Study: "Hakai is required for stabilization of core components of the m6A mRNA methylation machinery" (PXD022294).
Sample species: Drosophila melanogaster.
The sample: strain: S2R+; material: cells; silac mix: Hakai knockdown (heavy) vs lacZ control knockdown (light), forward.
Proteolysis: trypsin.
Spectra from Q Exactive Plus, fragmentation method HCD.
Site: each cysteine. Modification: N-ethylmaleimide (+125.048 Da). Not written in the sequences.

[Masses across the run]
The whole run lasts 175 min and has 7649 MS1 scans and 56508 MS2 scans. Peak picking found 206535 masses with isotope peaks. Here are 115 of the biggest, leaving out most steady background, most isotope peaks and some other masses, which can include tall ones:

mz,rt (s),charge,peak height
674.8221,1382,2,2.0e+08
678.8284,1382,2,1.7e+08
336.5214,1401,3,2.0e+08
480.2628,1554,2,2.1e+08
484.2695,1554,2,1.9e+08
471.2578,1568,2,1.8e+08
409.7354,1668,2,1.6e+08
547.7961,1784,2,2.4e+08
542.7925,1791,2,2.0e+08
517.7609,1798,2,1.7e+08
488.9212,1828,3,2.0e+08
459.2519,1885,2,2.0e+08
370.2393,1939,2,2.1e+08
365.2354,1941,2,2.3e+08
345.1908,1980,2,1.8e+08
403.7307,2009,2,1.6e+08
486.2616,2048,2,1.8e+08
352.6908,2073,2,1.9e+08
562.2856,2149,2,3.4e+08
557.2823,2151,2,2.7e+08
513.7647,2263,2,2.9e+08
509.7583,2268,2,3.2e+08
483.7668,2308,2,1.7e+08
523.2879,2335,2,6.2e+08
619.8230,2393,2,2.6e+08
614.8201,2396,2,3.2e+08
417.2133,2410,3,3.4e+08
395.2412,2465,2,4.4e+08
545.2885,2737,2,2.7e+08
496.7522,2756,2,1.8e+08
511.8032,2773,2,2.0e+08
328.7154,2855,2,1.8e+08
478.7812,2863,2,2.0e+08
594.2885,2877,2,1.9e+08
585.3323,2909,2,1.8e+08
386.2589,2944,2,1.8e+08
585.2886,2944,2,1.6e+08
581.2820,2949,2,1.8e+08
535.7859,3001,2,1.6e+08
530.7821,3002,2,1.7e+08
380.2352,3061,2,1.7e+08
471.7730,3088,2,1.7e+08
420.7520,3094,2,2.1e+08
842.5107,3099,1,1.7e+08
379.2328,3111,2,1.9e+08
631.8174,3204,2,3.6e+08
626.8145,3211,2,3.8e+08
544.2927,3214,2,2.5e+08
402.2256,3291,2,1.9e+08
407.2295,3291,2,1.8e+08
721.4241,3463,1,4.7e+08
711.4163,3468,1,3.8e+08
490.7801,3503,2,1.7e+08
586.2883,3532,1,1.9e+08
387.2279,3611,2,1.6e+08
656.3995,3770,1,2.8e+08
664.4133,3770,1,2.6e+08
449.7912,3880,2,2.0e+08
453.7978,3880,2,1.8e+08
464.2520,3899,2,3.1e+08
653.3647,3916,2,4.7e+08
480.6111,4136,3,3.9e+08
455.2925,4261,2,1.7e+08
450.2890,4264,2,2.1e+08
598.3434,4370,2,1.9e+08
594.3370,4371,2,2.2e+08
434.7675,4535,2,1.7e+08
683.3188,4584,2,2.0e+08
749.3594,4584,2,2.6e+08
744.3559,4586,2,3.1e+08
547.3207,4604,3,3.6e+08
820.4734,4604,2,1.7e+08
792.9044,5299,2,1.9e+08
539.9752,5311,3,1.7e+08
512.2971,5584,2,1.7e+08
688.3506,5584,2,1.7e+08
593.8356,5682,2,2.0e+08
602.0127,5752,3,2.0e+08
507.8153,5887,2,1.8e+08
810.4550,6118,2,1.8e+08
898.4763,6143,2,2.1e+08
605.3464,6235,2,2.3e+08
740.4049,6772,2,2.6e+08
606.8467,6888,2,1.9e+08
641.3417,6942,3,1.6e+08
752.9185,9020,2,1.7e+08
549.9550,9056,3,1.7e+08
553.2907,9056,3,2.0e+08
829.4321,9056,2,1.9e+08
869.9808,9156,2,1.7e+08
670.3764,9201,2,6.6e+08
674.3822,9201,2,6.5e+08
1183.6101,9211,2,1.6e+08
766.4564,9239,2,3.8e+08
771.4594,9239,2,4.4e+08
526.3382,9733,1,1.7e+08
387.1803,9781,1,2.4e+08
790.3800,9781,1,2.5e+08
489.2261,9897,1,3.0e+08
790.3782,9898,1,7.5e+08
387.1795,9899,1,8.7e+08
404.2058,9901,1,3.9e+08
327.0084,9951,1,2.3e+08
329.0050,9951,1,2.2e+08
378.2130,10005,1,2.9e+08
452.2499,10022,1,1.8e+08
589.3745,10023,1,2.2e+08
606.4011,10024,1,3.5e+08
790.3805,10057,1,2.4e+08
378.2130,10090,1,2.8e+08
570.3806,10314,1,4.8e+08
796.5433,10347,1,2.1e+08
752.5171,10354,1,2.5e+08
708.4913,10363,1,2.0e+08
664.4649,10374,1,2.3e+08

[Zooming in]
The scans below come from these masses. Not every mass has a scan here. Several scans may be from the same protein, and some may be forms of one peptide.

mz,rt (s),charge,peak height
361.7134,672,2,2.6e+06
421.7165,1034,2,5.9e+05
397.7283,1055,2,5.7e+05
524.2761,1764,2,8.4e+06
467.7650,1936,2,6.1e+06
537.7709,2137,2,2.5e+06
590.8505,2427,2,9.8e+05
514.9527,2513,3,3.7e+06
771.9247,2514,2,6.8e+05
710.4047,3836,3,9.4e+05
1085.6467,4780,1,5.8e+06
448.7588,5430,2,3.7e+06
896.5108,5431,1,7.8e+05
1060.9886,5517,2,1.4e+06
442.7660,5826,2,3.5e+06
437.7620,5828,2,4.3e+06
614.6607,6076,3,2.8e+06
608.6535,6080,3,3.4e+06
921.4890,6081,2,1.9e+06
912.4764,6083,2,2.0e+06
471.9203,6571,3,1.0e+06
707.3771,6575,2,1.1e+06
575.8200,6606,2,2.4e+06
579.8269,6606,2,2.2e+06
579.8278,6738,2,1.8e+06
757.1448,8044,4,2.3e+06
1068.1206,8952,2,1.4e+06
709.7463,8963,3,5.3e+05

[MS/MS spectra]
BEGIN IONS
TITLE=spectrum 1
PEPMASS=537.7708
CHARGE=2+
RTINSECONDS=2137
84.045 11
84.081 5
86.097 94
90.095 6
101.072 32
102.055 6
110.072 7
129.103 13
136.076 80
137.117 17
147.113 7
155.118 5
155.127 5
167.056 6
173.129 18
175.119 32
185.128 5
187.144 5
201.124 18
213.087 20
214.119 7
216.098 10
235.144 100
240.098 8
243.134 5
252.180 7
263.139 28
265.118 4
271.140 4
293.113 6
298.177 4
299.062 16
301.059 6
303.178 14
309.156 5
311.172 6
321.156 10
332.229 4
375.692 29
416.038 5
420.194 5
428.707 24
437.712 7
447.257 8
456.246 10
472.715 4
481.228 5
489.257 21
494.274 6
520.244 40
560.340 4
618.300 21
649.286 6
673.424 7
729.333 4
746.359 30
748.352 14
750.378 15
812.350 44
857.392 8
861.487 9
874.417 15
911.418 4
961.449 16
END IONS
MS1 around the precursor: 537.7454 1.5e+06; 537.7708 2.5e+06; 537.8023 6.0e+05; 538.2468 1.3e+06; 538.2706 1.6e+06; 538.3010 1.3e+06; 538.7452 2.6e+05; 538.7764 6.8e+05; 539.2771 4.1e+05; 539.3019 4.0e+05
Best match: LSQQEWQR
Match confidence: 99%
Source protein: Hyrax (hyx, Q9VHI1)
Peak labels: 86.097 L/I immonium, 175.119 y1, 101.072 Q immonium, 746.359 y5, 428.707 y6-H2O²⁺, 618.300 y4, 489.257 y3, 173.129 a2, 201.124 b2, 961.449 y7, 874.417 y6, 303.178 y2, 84.045 E-H2O immonium, 857.392 y6-NH3, 437.712 y6²⁺, 311.172 b3-H2O, 102.055 E immonium, 481.228 y7²⁺, 472.715 y7-NH3²⁺, 729.333 y5-NH3

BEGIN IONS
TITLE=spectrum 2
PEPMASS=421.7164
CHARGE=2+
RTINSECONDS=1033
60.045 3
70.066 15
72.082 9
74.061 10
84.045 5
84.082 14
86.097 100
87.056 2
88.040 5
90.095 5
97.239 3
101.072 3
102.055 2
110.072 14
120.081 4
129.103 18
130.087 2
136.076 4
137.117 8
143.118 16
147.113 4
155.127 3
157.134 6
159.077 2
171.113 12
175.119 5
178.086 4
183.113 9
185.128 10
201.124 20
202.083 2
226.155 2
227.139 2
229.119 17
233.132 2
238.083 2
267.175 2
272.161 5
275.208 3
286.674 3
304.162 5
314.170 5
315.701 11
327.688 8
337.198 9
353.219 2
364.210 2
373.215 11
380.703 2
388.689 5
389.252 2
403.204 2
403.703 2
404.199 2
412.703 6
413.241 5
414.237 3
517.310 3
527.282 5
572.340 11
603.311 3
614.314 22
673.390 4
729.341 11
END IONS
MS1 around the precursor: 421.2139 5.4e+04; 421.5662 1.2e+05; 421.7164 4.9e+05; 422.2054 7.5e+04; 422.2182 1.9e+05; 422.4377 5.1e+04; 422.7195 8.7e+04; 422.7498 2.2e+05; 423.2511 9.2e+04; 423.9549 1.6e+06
Best match: LDSNVER(+10.01)
Match confidence: 99%
Source protein: Hyrax (hyx, Q9VHI1)
Peak labels: 86.097 L/I immonium, 614.314 y5, 201.124 a2, 229.119 b2, 729.341 y6, 185.128 y1, 72.082 V immonium, 413.241 y3, 84.045 E-H2O immonium, 314.170 y2, 88.040 D immonium, 527.282 y4, 60.045 S immonium, 102.055 E immonium, 87.056 N immonium, 202.083 int(SN)

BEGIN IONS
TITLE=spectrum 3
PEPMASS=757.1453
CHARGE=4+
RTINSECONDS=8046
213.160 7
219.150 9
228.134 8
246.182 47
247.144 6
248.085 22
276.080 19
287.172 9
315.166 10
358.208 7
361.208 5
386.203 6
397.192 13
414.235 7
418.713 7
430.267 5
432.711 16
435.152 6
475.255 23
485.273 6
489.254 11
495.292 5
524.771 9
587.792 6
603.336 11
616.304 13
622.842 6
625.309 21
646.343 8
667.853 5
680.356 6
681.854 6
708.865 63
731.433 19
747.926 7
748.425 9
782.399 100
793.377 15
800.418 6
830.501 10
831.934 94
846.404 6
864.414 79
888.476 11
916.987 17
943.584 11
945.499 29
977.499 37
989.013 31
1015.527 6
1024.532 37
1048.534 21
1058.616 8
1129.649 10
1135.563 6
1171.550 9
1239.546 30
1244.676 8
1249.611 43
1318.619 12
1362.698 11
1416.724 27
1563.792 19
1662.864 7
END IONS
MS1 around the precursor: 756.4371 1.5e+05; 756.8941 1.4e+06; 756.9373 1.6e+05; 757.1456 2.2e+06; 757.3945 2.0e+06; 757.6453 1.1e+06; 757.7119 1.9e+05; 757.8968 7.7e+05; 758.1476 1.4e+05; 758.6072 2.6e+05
Best match: unknown

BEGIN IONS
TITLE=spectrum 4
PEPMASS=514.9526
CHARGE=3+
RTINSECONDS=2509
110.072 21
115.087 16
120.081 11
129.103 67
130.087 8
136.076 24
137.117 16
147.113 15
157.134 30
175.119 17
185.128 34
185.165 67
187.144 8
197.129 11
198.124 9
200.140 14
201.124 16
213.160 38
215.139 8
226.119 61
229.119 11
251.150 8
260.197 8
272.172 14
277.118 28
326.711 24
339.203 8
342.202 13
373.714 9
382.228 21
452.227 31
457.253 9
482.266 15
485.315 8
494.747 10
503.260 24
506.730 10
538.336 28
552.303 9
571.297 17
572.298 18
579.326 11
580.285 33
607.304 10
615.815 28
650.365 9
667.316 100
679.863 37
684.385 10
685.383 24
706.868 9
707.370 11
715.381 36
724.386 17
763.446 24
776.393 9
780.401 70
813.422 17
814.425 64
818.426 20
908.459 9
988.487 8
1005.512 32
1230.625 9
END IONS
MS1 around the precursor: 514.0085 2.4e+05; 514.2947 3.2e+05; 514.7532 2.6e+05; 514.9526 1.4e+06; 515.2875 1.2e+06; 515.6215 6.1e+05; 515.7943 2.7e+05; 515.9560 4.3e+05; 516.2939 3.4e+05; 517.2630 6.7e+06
Best match: IAKPQPQLSQYNR
Match confidence: 99%
Source protein: Hyrax (hyx, Q9VHI1)
Peak labels: 667.316 y5, 780.401 y6, 226.119 int(PQ), 679.863 y11²⁺, 715.381 y12²⁺, 185.128 b2, 580.285 y4, 1005.512 y8, 452.227 y3, 157.134 a2, 538.336 b5, 615.815 y10²⁺, 136.076 Y immonium, 503.260 y8²⁺, 763.446 b7, 382.228 b7²⁺, 175.119 y1, 201.124 int(LS), 200.140 int(AK), 707.370 y12-NH3²⁺ iso1, 197.129 b4-NH3²⁺, 494.747 y8-NH3²⁺, 607.304 y10-NH3²⁺, 198.124 int(PQ-CO), 908.459 y7, 1230.625 y10, 706.868 y12-NH3²⁺, 373.714 b7-NH3²⁺, 988.487 y8-NH3, 339.203 int(PQL)

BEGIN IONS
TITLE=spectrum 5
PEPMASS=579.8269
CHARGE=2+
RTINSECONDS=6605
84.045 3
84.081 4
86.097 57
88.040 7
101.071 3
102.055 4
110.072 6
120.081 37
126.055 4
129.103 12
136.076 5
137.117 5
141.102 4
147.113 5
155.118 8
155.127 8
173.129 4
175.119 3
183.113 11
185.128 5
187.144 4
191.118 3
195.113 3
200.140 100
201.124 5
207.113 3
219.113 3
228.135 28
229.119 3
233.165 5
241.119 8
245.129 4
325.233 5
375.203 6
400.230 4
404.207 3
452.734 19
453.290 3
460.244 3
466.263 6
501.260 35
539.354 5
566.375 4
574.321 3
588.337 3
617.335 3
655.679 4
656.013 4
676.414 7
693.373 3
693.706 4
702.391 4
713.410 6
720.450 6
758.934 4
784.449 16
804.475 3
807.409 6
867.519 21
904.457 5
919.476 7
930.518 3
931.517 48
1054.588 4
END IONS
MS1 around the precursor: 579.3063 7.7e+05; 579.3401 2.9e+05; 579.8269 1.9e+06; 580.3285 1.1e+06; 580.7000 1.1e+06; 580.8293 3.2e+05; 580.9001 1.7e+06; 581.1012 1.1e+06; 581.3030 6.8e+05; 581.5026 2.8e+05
Best match: NIFAM(+15.99)LQGIK(+8.01)
Match confidence: 99%
Source protein: Hyrax (hyx, Q9VHI1)
Peak labels: 200.140 a2, 86.097 L/I immonium, 931.517 y8, 120.081 F immonium, 228.135 b2, 867.519 y8-CH4SO, 784.449 y7, 155.127 y1, 720.450 y7-CH4SO, 713.410 y6, 375.203 b3, 466.263 y8²⁺, 325.233 y3, 137.117 y1-H2O, 566.375 y5, 101.071 Q immonium, 453.290 y4, 191.118 int(FA-CO), 219.113 int(FA), 84.045 Q-NH3 immonium

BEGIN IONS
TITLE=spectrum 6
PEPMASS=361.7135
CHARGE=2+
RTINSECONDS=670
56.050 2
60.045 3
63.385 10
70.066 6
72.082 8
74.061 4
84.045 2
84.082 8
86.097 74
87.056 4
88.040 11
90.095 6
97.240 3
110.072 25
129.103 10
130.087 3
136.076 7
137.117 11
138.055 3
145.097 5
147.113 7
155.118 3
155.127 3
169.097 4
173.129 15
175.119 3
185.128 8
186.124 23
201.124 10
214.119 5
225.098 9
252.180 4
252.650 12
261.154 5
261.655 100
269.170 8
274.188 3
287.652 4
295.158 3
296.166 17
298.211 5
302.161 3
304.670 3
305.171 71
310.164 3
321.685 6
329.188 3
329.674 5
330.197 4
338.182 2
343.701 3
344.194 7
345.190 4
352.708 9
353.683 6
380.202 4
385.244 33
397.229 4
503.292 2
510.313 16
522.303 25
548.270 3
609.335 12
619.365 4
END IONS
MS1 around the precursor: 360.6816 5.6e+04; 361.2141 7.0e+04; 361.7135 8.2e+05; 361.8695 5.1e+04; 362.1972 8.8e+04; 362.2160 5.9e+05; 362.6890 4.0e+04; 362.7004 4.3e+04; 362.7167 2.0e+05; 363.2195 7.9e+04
Best match: unassigned

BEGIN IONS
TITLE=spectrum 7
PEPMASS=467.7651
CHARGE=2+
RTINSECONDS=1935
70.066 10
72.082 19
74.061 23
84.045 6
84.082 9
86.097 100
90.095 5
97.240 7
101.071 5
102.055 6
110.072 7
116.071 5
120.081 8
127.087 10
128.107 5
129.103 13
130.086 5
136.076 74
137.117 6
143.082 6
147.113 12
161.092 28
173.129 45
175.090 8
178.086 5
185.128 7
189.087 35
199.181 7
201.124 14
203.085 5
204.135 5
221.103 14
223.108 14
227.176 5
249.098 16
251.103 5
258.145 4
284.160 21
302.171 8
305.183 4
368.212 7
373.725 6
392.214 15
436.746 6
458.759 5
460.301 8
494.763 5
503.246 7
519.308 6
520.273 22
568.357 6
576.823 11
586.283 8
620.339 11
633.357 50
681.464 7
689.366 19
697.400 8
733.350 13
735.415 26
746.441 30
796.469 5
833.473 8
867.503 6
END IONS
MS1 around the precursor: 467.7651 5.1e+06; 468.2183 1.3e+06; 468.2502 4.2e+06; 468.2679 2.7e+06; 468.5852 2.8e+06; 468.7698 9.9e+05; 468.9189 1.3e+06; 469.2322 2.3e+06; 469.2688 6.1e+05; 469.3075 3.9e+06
Best match: TSILQSTGK
Match confidence: 99%
Source protein: Hyrax (hyx, Q9VHI1)
Peak labels: 86.097 L/I immonium, 633.357 y6, 173.129 int(SI-CO), 189.087 b2, 746.441 y7, 161.092 a2, 74.061 a1, 520.273 y5, 284.160 b3-H2O, 392.214 y4, 201.124 int(SI), 129.103 y1-H2O, 147.113 y1, 84.082 K-NH3 immonium, 302.171 b3, 833.473 y8, 199.181 int(IL-CO), 503.246 y5-NH3, 84.045 Q-NH3 immonium, 373.725 y7²⁺, 204.135 y2, 458.759 p-H2O²⁺, 227.176 int(IL), 130.086 y1-NH3, 101.071 Q immonium, 305.183 y3

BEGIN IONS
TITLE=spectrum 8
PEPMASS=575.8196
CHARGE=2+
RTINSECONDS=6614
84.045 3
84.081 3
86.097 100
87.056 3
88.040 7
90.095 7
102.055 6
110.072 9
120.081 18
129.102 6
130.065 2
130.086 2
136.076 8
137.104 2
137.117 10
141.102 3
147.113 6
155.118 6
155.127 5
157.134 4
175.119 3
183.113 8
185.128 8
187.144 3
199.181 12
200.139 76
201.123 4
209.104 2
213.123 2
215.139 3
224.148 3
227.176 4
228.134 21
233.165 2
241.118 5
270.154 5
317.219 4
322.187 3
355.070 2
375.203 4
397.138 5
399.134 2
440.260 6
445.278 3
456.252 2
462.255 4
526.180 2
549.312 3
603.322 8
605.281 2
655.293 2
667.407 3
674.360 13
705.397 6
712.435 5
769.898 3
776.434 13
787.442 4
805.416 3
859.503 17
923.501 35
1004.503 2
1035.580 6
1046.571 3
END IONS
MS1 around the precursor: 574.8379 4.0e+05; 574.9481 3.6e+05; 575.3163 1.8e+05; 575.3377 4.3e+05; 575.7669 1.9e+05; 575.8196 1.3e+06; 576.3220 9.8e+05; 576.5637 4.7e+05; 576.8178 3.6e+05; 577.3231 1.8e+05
Compared with scan 5, the neutral mass is about 8.01 Da lighter. The peaks in common include that scan's b2 and b3. Moved by the same mass: that scan's y1 to 147.113, y3 to 317.219, y4 to 445.278, y6 to 705.397, y7 to 776.434.
Best match: NIFAM(+15.99)LQGIK
Match confidence: 99%
Source protein: Hyrax (hyx, Q9VHI1)
Peak labels: 86.097 L/I immonium, 200.139 a2, 923.501 y8, 228.134 b2, 120.081 F immonium, 859.503 y8-CH4SO, 776.434 y7, 147.113 y1, 705.397 y6, 129.102 y1-H2O, 712.435 y7-CH4SO, 375.203 b3, 462.255 y8²⁺, 317.219 y3, 87.056 a1, 84.045 Q-NH3 immonium, 445.278 y4, 84.081 K-NH3 immonium, 130.086 y1-NH3

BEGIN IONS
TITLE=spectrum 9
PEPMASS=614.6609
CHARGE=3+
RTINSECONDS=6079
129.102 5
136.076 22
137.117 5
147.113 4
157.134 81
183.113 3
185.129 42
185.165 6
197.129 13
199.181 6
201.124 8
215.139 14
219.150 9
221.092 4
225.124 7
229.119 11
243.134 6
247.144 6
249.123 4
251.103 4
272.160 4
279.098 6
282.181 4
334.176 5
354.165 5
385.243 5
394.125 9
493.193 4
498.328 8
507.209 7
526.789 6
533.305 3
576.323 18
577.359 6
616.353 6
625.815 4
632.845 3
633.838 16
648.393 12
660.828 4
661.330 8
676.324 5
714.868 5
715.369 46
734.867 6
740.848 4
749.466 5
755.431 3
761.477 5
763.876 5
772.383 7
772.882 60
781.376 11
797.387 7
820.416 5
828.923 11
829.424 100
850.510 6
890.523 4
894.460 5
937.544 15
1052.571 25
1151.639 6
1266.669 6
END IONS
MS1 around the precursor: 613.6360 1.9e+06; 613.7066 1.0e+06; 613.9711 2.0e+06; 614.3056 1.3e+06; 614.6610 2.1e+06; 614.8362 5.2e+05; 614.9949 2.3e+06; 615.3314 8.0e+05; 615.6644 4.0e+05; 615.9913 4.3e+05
Best match: AILDYDVDSTK(+8.01)DIISR(+10.01)
Match confidence: 99%
Source protein: Hyrax (hyx, Q9VHI1)
Peak labels: 829.424 b15²⁺, 157.134 a2, 772.882 y13²⁺, 715.369 y12²⁺, 185.129 b2, 1052.571 y9, 136.076 Y immonium, 576.323 y10²⁺, 633.838 y11²⁺, 937.544 y8, 229.119 int(LD), 394.125 int(DYD), 201.124 int(IS), 498.328 y4, 507.209 int(LDYD), 772.383 b7-H2O, 279.098 int(DY), 1151.639 y10, 1266.669 y11, 850.510 y7, 526.789 y9²⁺, 820.416 b15-H2O²⁺, 749.466 y6, 385.243 y3, 763.876 y13-H2O²⁺, 251.103 int(DY-CO), 493.193 int(DYDV), 272.160 y2, 183.113 int(IS-H2O)

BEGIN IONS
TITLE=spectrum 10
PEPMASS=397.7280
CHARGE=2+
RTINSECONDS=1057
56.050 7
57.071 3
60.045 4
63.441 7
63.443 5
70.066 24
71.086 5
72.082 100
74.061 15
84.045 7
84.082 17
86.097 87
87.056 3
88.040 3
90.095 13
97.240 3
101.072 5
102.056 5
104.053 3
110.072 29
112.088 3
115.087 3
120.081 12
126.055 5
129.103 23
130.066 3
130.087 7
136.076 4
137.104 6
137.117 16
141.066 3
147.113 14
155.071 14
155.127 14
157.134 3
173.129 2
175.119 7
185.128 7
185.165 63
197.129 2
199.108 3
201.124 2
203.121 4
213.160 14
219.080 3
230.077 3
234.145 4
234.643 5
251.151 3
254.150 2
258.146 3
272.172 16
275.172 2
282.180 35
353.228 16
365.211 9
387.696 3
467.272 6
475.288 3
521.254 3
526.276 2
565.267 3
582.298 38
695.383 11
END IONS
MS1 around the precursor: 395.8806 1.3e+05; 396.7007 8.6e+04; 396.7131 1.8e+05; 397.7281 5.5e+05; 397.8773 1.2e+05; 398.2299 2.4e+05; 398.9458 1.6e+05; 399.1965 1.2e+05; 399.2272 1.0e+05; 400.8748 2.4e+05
Best match: VIDNPTK(+8.01)
Match confidence: 99%
Source protein: Hyrax (hyx, Q9VHI1)
Peak labels: 72.082 V immonium, 86.097 L/I immonium, 185.165 a2, 582.298 y5, 70.066 P immonium, 353.228 y3, 137.117 y1-H2O, 74.061 T immonium, 213.160 b2, 155.127 y1, 695.383 y6, 467.272 y4, 87.056 N immonium, 88.040 D immonium, 565.267 y5-NH3, 230.077 int(DN), 199.108 int(PT)

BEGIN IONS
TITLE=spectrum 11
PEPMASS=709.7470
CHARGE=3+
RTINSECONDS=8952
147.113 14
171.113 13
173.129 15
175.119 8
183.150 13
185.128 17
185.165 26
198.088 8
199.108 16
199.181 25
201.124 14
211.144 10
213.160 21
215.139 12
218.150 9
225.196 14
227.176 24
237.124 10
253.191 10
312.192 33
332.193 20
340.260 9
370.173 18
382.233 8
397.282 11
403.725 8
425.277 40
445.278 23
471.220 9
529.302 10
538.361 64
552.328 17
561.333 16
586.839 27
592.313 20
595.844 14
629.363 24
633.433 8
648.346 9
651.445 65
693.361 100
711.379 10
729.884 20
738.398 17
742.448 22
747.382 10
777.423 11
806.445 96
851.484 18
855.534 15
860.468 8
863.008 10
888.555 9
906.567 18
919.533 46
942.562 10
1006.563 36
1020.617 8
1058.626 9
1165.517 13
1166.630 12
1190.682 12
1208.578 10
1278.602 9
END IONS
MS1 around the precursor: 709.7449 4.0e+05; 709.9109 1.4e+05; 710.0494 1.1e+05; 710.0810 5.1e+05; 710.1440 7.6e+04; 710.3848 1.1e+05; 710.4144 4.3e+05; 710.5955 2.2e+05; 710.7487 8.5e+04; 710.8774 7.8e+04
Best match: TPIIIIPSANTSLITM(+15.99)LNAK
Match confidence: 90%
Source protein: Hyrax (hyx, Q9VHI1)
Peak labels: 693.361 y6, 806.445 y7, 651.445 b6, 538.361 b5, 919.533 y8, 425.277 b4, 1006.563 y9, 312.192 b3, 199.181 int(II-CO), 227.176 int(II), 629.363 y6-CH4SO, 445.278 y4, 742.448 y7-CH4SO, 592.313 y5, 332.193 y3, 729.884 y14-H2O²⁺, 370.173 int(PSAN), 906.567 b9, 199.108 b2, 855.534 y8-CH4SO, 201.124 y2-NH3, 147.113 y1, 183.150 int(PI-CO), 171.113 a2, 215.139 int(IT), 1190.682 b12-H2O, 397.282 a4, 942.562 y9-CH4SO, 211.144 int(PI), 888.555 b9-H2O, 340.260 int(III), 218.150 y2, 471.220 int(PSANT), 1020.617 b10, 633.433 b6-H2O, 403.725 y7²⁺

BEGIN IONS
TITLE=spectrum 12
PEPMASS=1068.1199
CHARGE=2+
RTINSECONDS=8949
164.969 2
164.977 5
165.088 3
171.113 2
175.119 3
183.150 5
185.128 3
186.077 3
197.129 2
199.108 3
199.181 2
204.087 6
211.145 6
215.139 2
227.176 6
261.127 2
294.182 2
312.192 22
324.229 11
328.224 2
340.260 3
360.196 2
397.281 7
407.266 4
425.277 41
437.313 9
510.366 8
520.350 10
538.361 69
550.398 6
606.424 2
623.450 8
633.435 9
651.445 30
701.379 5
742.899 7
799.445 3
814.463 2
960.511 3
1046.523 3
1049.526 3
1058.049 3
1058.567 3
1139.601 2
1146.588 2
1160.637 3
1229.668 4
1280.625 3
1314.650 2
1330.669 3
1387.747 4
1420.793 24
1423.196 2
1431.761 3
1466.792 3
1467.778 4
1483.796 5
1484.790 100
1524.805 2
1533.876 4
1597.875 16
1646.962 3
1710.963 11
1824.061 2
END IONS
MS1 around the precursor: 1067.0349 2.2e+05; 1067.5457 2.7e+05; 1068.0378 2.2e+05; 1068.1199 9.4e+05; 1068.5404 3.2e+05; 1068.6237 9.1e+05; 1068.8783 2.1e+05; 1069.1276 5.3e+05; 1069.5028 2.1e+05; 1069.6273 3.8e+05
Relative to scan 11, this peptide measures about 8.01 Da heavier. Recurring here: that scan's b2, b3, b4, b5 and b6. Moved by the same mass: that scan's y6 to 701.379, y7 to 814.463.
Best match: TPIIIIPSANTSLITM(+15.99)LNAK(+8.01)
Match confidence: 90%
Source protein: Hyrax (hyx, Q9VHI1)
Peak labels: 1484.790 y14, 538.361 b5, 425.277 b4, 651.445 b6, 1420.793 y14-CH4SO, 312.192 b3, 1597.875 y15, 324.229 int(PII), 1710.963 y16, 520.350 b5-H2O, 633.435 b6-H2O, 437.313 int(PIII), 510.366 a5, 623.450 a6, 742.899 y14²⁺, 397.281 a4, 211.145 int(PI), 550.398 int(PIIII), 227.176 int(II), 701.379 y6, 183.150 int(PI-CO), 1533.876 y15-CH4SO, 407.266 b4-H2O, 1387.747 y13, 1229.668 y11, 199.108 b2, 340.260 int(III), 1466.792 y14-H2O, 799.445 y15²⁺, 1646.962 y16-CH4SO, 294.182 b3-H2O, 199.181 int(II-CO), 215.139 int(IT), 261.127 int(M(+15.99)L), 171.113 a2, 814.463 y7, 328.224 int(LIT), 197.129 int(IT-H2O)

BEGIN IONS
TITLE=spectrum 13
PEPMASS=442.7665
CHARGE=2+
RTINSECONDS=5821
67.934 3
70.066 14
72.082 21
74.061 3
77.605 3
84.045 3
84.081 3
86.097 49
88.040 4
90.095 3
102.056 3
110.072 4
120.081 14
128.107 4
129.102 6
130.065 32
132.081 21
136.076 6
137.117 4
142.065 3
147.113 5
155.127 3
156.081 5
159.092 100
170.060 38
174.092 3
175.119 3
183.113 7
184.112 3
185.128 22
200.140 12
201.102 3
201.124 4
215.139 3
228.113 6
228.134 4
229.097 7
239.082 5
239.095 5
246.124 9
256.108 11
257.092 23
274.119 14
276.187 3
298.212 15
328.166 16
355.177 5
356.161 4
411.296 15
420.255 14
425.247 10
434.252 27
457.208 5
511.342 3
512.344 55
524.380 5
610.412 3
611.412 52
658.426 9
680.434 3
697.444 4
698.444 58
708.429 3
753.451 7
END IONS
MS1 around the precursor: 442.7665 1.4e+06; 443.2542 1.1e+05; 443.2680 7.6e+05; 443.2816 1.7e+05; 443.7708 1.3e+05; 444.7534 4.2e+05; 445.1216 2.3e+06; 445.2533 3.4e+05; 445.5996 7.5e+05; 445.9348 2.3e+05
Best match: WSVTLLR(+10.01)
Match confidence: 99%
Source protein: Hyrax (hyx, Q9VHI1)
Peak labels: 159.092 W immonium, 698.444 y6, 512.344 y4, 611.412 y5, 86.097 L/I immonium, 434.252 p-NH3²⁺, 185.128 y1, 72.082 V immonium, 298.212 y2, 411.296 y3, 274.119 b2, 256.108 b2-H2O, 246.124 a2, 183.113 int(VT-H2O), 355.177 b3-H2O, 201.124 int(VT), 74.061 T immonium, 680.434 y6-H2O, 215.139 int(TL)

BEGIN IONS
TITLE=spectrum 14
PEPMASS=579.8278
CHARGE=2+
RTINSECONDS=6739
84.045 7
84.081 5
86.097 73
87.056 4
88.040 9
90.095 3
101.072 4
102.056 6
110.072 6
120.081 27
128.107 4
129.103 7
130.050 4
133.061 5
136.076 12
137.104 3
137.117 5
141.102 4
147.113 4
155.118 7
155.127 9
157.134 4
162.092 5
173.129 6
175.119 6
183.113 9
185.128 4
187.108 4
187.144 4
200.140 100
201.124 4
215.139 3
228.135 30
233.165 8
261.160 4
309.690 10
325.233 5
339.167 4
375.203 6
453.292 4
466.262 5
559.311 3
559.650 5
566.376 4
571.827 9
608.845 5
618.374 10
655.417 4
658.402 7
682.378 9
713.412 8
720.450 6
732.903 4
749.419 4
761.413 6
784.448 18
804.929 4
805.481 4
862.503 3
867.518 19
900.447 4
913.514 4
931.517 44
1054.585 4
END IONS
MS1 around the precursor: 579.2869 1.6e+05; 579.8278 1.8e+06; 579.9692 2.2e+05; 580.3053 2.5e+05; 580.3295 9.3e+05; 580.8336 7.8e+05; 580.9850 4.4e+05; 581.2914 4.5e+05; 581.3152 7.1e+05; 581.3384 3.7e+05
Same precursor as scan 5, but 2 min later. Recurring here: scan 5's y1, y3, y4, y5, y6, y7, y8 and y8²⁺.
Best match: NIFAM(+15.99)LQGIK(+8.01)
Match confidence: 99%
Source protein: Hyrax (hyx, Q9VHI1)
Peak labels: 200.140 a2, 86.097 L/I immonium, 931.517 y8, 228.135 b2, 120.081 F immonium, 867.518 y8-CH4SO, 784.448 y7, 155.127 y1, 233.165 int(IF-CO), 713.412 y6, 84.045 Q-NH3 immonium, 720.450 y7-CH4SO, 375.203 b3, 466.262 y8²⁺, 325.233 y3, 137.117 y1-H2O, 101.072 Q immonium, 87.056 a1, 566.376 y5, 261.160 int(IF), 453.292 y4

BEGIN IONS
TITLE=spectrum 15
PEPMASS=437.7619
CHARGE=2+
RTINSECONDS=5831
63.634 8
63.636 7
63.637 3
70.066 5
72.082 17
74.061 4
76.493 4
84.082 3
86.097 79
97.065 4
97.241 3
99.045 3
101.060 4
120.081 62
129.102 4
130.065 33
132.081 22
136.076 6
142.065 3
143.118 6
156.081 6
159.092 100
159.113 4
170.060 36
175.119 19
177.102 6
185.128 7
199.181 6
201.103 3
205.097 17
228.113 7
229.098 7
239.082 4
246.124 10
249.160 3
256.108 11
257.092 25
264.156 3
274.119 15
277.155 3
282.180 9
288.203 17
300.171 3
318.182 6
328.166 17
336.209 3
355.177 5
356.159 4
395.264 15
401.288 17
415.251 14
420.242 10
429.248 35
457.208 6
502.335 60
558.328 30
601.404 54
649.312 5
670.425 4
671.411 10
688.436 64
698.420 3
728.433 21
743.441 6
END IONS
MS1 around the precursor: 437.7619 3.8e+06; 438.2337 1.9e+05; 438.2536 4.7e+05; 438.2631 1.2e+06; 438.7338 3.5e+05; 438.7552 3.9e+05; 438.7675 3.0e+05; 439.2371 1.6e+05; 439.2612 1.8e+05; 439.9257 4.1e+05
Compared with scan 13, this peptide measures about 10.01 Da lighter. Recurring here: that scan's b2. Moved by the same mass: scan 13's y1 to 175.119, y2 to 288.203, y3 to 401.288, y4 to 502.335, y5 to 601.404.
Best match: WSVTLLR
Match confidence: 99%
Source protein: Hyrax (hyx, Q9VHI1)
Peak labels: 159.092 W immonium, 86.097 L/I immonium, 688.436 y6, 502.335 y4, 601.404 y5, 429.248 p-NH3²⁺, 175.119 y1, 72.082 V immonium, 288.203 y2, 401.288 y3, 274.119 b2, 256.108 b2-H2O, 671.411 y6-NH3, 246.124 a2, 355.177 b3-H2O, 670.425 y6-H2O, 74.061 T immonium, 336.209 y6-NH3²⁺

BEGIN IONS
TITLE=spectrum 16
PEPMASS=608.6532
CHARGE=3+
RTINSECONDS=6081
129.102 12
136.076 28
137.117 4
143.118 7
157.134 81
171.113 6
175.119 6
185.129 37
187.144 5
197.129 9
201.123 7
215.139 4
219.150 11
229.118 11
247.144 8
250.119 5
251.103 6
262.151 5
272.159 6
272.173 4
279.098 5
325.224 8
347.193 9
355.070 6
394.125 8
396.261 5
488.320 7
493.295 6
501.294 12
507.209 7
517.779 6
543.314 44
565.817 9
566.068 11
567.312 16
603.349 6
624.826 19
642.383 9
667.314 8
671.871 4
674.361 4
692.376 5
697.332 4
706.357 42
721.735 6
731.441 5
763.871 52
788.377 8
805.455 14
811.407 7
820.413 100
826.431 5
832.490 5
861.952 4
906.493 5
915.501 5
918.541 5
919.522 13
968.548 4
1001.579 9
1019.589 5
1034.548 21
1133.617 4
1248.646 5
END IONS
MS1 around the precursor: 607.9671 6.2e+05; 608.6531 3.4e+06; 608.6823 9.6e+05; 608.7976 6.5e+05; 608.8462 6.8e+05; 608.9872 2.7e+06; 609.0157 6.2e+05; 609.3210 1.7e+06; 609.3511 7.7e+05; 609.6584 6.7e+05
Relative to scan 9, the neutral mass is about 18.02 Da lighter. Recurring here: that scan's b2. Moved by the same mass, divided by the ion's charge: that scan's y6 to 731.441, y7 to 832.490, y8 to 919.522, y9 to 1034.548, y9²⁺ to 517.779.
Best match: AILDYDVDSTKDIISR
Match confidence: 99%
Source protein: Hyrax (hyx, Q9VHI1)
Peak labels: 820.413 y14²⁺, 157.134 a2, 763.871 y13²⁺, 706.357 y12²⁺, 185.129 b2, 136.076 Y immonium, 1034.548 y9, 624.826 y11²⁺, 567.312 y10²⁺, 919.522 y8, 229.118 int(LD), 394.125 int(DYD), 811.407 y14-H2O²⁺, 488.320 y4, 201.123 int(IS), 507.209 int(LDYD), 175.119 y1, 517.779 y9²⁺, 603.349 y5, 251.103 int(DY-CO), 832.490 y7, 279.098 int(DY), 1248.646 y11, 731.441 y6, 262.151 y2, 1133.617 y10
Likely also present: VAPHSSIILTYVPVKAE (3+), giving 171.113 b2, 347.193 y3, 543.314 y5, 642.383 y6, 692.376 b7, 805.455 b8, 906.493 y8, 918.541 b9, 1019.589 b10

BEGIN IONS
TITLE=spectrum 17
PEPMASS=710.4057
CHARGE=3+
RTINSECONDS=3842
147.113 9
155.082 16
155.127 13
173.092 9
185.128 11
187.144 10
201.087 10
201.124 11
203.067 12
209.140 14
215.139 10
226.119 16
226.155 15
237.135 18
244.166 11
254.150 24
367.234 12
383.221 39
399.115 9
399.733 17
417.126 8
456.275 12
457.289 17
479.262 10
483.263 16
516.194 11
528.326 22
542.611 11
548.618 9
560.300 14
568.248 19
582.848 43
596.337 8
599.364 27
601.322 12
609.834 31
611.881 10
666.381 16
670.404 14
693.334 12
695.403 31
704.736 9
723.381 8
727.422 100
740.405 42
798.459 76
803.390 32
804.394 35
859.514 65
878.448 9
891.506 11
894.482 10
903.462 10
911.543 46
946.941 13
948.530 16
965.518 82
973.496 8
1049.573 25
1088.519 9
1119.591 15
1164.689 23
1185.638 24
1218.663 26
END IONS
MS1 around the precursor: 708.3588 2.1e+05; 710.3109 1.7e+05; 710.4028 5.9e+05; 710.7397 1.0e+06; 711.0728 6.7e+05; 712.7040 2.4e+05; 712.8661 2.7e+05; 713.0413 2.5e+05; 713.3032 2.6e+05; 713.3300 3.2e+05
Best match: KAQANNLPGAPGVIAGAAAGRPK
Match confidence: 99%
Source protein: Hyrax (hyx, Q9VHI1)
Peak labels: 727.422 y8, 965.518 b10, 798.459 y9, 911.543 y10, 582.848 y13²⁺, 740.405 b7, 695.403 y16²⁺, 609.834 b13²⁺, 599.364 y6, 1218.663 b13, 254.150 int(PGV), 1164.689 y13, 528.326 y5, 457.289 y4, 399.733 y9²⁺, 483.263 b10²⁺, 666.381 b14²⁺, 155.082 int(PG), 226.119 int(PGA), 1119.591 b12, 226.155 y2-H2O, 560.300 b12²⁺, 670.404 y7, 367.234 int(PGVI), 456.275 y10²⁺, 601.322 b13-NH3²⁺, 185.128 int(IA), 244.166 y2, 894.482 b9, 479.262 int(PGAPGV), 147.113 y1, 723.381 b7-NH3

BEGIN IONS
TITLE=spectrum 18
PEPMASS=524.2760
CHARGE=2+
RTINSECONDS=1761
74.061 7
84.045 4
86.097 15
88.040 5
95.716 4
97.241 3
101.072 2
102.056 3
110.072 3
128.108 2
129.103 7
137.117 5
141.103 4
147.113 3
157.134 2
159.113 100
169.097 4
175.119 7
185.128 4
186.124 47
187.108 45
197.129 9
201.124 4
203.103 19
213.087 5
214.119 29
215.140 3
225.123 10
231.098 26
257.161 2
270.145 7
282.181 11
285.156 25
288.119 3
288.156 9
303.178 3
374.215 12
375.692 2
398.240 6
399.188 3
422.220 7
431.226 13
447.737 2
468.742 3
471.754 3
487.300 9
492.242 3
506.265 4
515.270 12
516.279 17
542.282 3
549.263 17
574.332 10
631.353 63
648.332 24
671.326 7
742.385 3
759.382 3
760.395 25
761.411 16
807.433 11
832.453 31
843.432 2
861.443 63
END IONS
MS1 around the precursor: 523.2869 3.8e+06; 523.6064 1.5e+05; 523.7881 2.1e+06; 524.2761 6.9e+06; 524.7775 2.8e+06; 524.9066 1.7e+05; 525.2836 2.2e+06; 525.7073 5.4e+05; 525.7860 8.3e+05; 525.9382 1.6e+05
Best match: SVTEGSLAQR
Match confidence: 99%
Source protein: Hyrax (hyx, Q9VHI1)
Peak labels: 159.113 a2, 861.443 y8, 631.353 y6, 187.108 b2, 231.098 int(TE), 760.395 y7, 203.103 int(TE-CO), 86.097 L/I immonium, 431.226 y8²⁺, 515.270 p-H2O²⁺, 374.215 y3, 574.332 y5, 288.156 b3, 487.300 y4, 74.061 T immonium, 270.145 b3-H2O, 422.220 y8-H2O²⁺, 175.119 y1, 213.087 int(TE-H2O), 185.128 int(LA), 201.124 int(VT), 169.097 b2-H2O, 84.045 E-H2O immonium, 399.188 b4-H2O, 471.754 y9-H2O²⁺, 303.178 y2, 288.119 int(TEG), 742.385 y7-H2O, 102.056 E immonium, 843.432 y8-H2O, 157.134 int(LA-CO), 101.072 Q immonium
Likely also present: NVAIVGGSGSGK (2+), giving 147.113 y1, 214.119 b2, 285.156 b3, 398.240 b4, 492.242 y6, 549.263 y7, 648.332 y8, 761.411 y9, 832.453 y10

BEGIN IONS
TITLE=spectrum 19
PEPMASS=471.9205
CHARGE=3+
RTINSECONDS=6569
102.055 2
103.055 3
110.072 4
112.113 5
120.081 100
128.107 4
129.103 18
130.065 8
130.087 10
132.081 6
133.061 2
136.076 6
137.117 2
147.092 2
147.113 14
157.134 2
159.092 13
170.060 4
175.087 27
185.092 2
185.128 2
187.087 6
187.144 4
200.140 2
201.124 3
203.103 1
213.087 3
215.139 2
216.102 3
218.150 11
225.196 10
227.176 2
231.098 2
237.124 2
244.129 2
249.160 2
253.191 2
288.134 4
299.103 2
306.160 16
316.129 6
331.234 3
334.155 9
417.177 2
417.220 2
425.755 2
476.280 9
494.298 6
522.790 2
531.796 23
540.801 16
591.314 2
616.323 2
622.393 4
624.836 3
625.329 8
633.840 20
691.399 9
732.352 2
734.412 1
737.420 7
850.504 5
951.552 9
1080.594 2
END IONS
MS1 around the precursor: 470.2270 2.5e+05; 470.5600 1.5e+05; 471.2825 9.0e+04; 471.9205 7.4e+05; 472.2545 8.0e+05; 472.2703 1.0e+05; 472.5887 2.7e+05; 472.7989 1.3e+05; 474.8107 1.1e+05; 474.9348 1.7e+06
Best match: FWETLDKYIAK
Match confidence: 99%
Source protein: Hyrax (hyx, Q9VHI1)
Peak labels: 120.081 F immonium, 531.796 y9-H2O²⁺, 633.840 y10²⁺, 129.103 y1-H2O, 540.801 y9²⁺, 306.160 a2, 147.113 y1, 159.092 W immonium, 218.150 y2, 130.087 y1-NH3, 334.155 b2, 476.280 y8²⁺, 951.552 y8, 737.420 y6, 136.076 Y immonium, 494.298 y4, 316.129 int(WE), 850.504 y7, 622.393 y5, 288.134 int(WE-CO), 187.144 int(TL-CO), 213.087 int(ET-H2O), 331.234 y3, 624.836 y10-H2O²⁺, 201.124 y2-NH3, 1080.594 y9, 200.140 y2-H2O, 425.755 y7²⁺, 102.055 E immonium, 231.098 int(ET), 215.139 int(TL), 244.129 int(DK), 185.128 int(IA), 157.134 int(IA-CO), 417.177 int(WET), 203.103 int(ET-CO)

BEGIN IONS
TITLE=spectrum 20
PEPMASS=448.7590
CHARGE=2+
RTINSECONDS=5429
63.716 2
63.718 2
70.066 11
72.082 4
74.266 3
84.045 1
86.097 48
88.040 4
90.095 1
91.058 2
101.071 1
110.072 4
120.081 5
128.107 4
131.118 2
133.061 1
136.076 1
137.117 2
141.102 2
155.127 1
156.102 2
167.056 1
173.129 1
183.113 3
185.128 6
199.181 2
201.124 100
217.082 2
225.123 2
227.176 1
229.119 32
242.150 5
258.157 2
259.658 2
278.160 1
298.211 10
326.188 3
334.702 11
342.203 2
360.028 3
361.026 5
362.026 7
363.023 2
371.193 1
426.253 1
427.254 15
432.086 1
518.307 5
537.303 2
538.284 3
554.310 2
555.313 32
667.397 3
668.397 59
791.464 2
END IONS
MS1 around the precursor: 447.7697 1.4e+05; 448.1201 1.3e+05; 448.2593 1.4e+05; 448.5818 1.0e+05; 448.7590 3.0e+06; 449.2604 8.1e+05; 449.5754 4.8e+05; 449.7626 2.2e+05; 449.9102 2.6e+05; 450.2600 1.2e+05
Best match: DILQELR(+10.01)
Match confidence: 98%
Source protein: Hyrax (hyx, Q9VHI1)
Peak labels: 201.124 a2, 668.397 y5, 86.097 L/I immonium, 555.313 y4, 229.119 b2, 427.254 y3, 334.702 y5²⁺, 298.211 y2, 185.128 y1, 242.150 int(LQ), 88.040 a1, 538.284 y4-NH3, 326.188 y5-NH3²⁺, 199.181 int(IL-CO), 537.303 y4-H2O, 342.203 b3, 101.071 Q immonium, 227.176 int(IL), 84.045 E-H2O immonium, 371.193 int(LQE), 278.160 y4²⁺

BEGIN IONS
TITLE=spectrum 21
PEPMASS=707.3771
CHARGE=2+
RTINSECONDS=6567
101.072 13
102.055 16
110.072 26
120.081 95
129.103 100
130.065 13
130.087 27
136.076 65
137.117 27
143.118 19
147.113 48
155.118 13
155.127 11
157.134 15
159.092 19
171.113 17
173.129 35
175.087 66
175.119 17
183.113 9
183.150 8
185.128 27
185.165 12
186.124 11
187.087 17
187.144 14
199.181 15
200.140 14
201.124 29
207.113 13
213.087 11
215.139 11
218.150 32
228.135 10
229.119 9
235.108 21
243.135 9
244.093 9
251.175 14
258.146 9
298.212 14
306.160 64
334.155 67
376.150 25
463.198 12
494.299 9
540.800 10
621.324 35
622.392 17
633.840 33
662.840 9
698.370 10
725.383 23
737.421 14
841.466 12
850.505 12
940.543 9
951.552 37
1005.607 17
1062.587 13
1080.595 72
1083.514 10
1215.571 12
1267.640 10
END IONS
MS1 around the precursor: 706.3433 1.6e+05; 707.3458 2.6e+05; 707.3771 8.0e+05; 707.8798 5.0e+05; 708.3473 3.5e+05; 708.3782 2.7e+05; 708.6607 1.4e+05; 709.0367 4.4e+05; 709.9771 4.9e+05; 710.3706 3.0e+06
The same neutral mass as scan 19, in a different charge state and at about the same time. Recurring here: that scan's y4, y5, y6, y7, y8, y9, y9²⁺ and y10²⁺.
Best match: FWETLDKYIAK
Match confidence: 99%
Source protein: Hyrax (hyx, Q9VHI1)
Peak labels: 129.103 y1-H2O, 120.081 F immonium, 1080.595 y9, 334.155 b2, 136.076 Y immonium, 306.160 a2, 147.113 y1, 951.552 y8, 633.840 y10²⁺, 218.150 y2, 201.124 y2-NH3, 130.087 y1-NH3, 185.128 int(IA), 159.092 W immonium, 622.392 y5, 102.055 E immonium, 157.134 int(IA-CO), 737.421 y6, 200.140 y2-H2O, 187.144 int(TL-CO), 1062.587 y9-H2O, 850.505 y7, 463.198 b3, 215.139 int(TL), 540.800 y9²⁺, 1267.640 b10, 698.370 p-H2O²⁺, 1083.514 b8, 494.299 y4, 229.119 int(LD)

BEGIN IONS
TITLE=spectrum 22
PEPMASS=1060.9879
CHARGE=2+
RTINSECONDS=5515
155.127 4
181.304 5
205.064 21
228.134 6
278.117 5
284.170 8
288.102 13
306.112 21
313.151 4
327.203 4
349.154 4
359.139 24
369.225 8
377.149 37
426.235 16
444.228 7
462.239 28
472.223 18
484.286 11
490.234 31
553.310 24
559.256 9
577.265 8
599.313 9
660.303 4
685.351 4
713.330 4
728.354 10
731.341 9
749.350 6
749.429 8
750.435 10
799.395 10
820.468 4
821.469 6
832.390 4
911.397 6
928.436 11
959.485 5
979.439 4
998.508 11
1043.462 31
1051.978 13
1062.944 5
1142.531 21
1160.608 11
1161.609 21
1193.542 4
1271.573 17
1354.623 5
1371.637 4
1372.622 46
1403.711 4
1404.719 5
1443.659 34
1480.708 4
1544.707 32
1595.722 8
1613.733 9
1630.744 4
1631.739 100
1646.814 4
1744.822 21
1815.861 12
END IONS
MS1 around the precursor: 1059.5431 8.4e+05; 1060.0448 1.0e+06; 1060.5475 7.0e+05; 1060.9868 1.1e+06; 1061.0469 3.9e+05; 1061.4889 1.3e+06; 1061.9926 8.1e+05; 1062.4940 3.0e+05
Best match: no reliable match
Part of the spectrum fits: INVFNQNQPQDAPVPSPPR (2+), giving 228.134 b2, 327.203 b3, 369.225 y3, 553.310 y5, 749.429 y7, 820.468 y8, 1160.608 y11

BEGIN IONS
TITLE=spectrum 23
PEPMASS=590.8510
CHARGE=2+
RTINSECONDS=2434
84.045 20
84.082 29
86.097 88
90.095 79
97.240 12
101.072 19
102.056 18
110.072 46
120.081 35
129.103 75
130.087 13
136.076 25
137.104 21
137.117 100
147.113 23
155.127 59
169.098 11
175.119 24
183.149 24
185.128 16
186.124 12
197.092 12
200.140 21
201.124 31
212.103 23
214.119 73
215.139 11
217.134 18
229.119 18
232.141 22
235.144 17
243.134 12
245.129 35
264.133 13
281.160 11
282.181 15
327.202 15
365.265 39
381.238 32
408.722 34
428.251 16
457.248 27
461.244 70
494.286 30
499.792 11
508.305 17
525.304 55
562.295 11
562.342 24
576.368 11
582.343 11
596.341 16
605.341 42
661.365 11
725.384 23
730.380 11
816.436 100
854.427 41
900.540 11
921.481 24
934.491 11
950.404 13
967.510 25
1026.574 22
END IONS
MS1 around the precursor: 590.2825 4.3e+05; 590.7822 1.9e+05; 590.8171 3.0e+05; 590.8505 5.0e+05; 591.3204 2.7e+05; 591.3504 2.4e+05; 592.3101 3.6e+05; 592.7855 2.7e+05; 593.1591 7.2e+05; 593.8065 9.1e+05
Best match: NR(+10.01)PQVPNPIK(+8.01)
Match confidence: 99%
Source protein: Hyrax (hyx, Q9VHI1)
Peak labels: 137.117 y1-H2O, 816.436 b7, 86.097 L/I immonium, 155.127 y1, 605.341 b5, 365.265 y3, 408.722 b7²⁺, 457.248 b8²⁺, 1026.574 b9, 84.045 Q-NH3 immonium, 101.072 Q immonium, 264.133 b2-NH3, 582.343 p-NH3²⁺, 900.540 y8, 281.160 b2

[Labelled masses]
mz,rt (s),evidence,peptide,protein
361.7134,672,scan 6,no label,-
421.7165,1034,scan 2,LDSNVER(+10.01),hyx
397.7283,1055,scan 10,VIDNPTK(+8.01),hyx
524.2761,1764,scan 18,SVTEGSLAQR,hyx
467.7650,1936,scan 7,TSILQSTGK,hyx
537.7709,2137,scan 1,LSQQEWQR,hyx
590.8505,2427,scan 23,NR(+10.01)PQVPNPIK(+8.01),hyx
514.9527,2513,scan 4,IAKPQPQLSQYNR,hyx
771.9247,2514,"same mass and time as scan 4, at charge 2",IAKPQPQLSQYNR,hyx
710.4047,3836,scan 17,KAQANNLPGAPGVIAGAAAGRPK,hyx
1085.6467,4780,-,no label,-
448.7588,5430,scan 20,DILQELR(+10.01),hyx
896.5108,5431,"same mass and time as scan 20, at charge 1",DILQELR(+10.01),hyx
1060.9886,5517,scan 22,no label,-
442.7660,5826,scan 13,WSVTLLR(+10.01),hyx
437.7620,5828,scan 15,WSVTLLR,hyx
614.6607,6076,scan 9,AILDYDVDSTK(+8.01)DIISR(+10.01),hyx
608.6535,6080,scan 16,AILDYDVDSTKDIISR,hyx
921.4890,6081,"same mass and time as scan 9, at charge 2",AILDYDVDSTK(+8.01)DIISR(+10.01),hyx
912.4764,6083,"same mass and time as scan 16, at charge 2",AILDYDVDSTKDIISR,hyx
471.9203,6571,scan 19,FWETLDKYIAK,hyx
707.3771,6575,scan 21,FWETLDKYIAK,hyx
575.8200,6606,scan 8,NIFAM(+15.99)LQGIK,hyx
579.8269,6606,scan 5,NIFAM(+15.99)LQGIK(+8.01),hyx
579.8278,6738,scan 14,NIFAM(+15.99)LQGIK(+8.01),hyx
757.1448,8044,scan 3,no label,-
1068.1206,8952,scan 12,TPIIIIPSANTSLITM(+15.99)LNAK(+8.01),hyx
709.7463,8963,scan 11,TPIIIIPSANTSLITM(+15.99)LNAK,hyx

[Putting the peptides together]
- Scans 1, 2, 4, 5, 7, 8, 9, 10, 11, 12, 13, 14, 15, 16, 17, 18, 19, 20, 21 and 23: 14 peptides of Hyrax (hyx, Q9VHI1). These scans cover residues 212-227, 235-243, 248-257, 264-273, 280-292, 323-355, 378-404, 437-451, 492-505 and 521-531 of its 538 residues.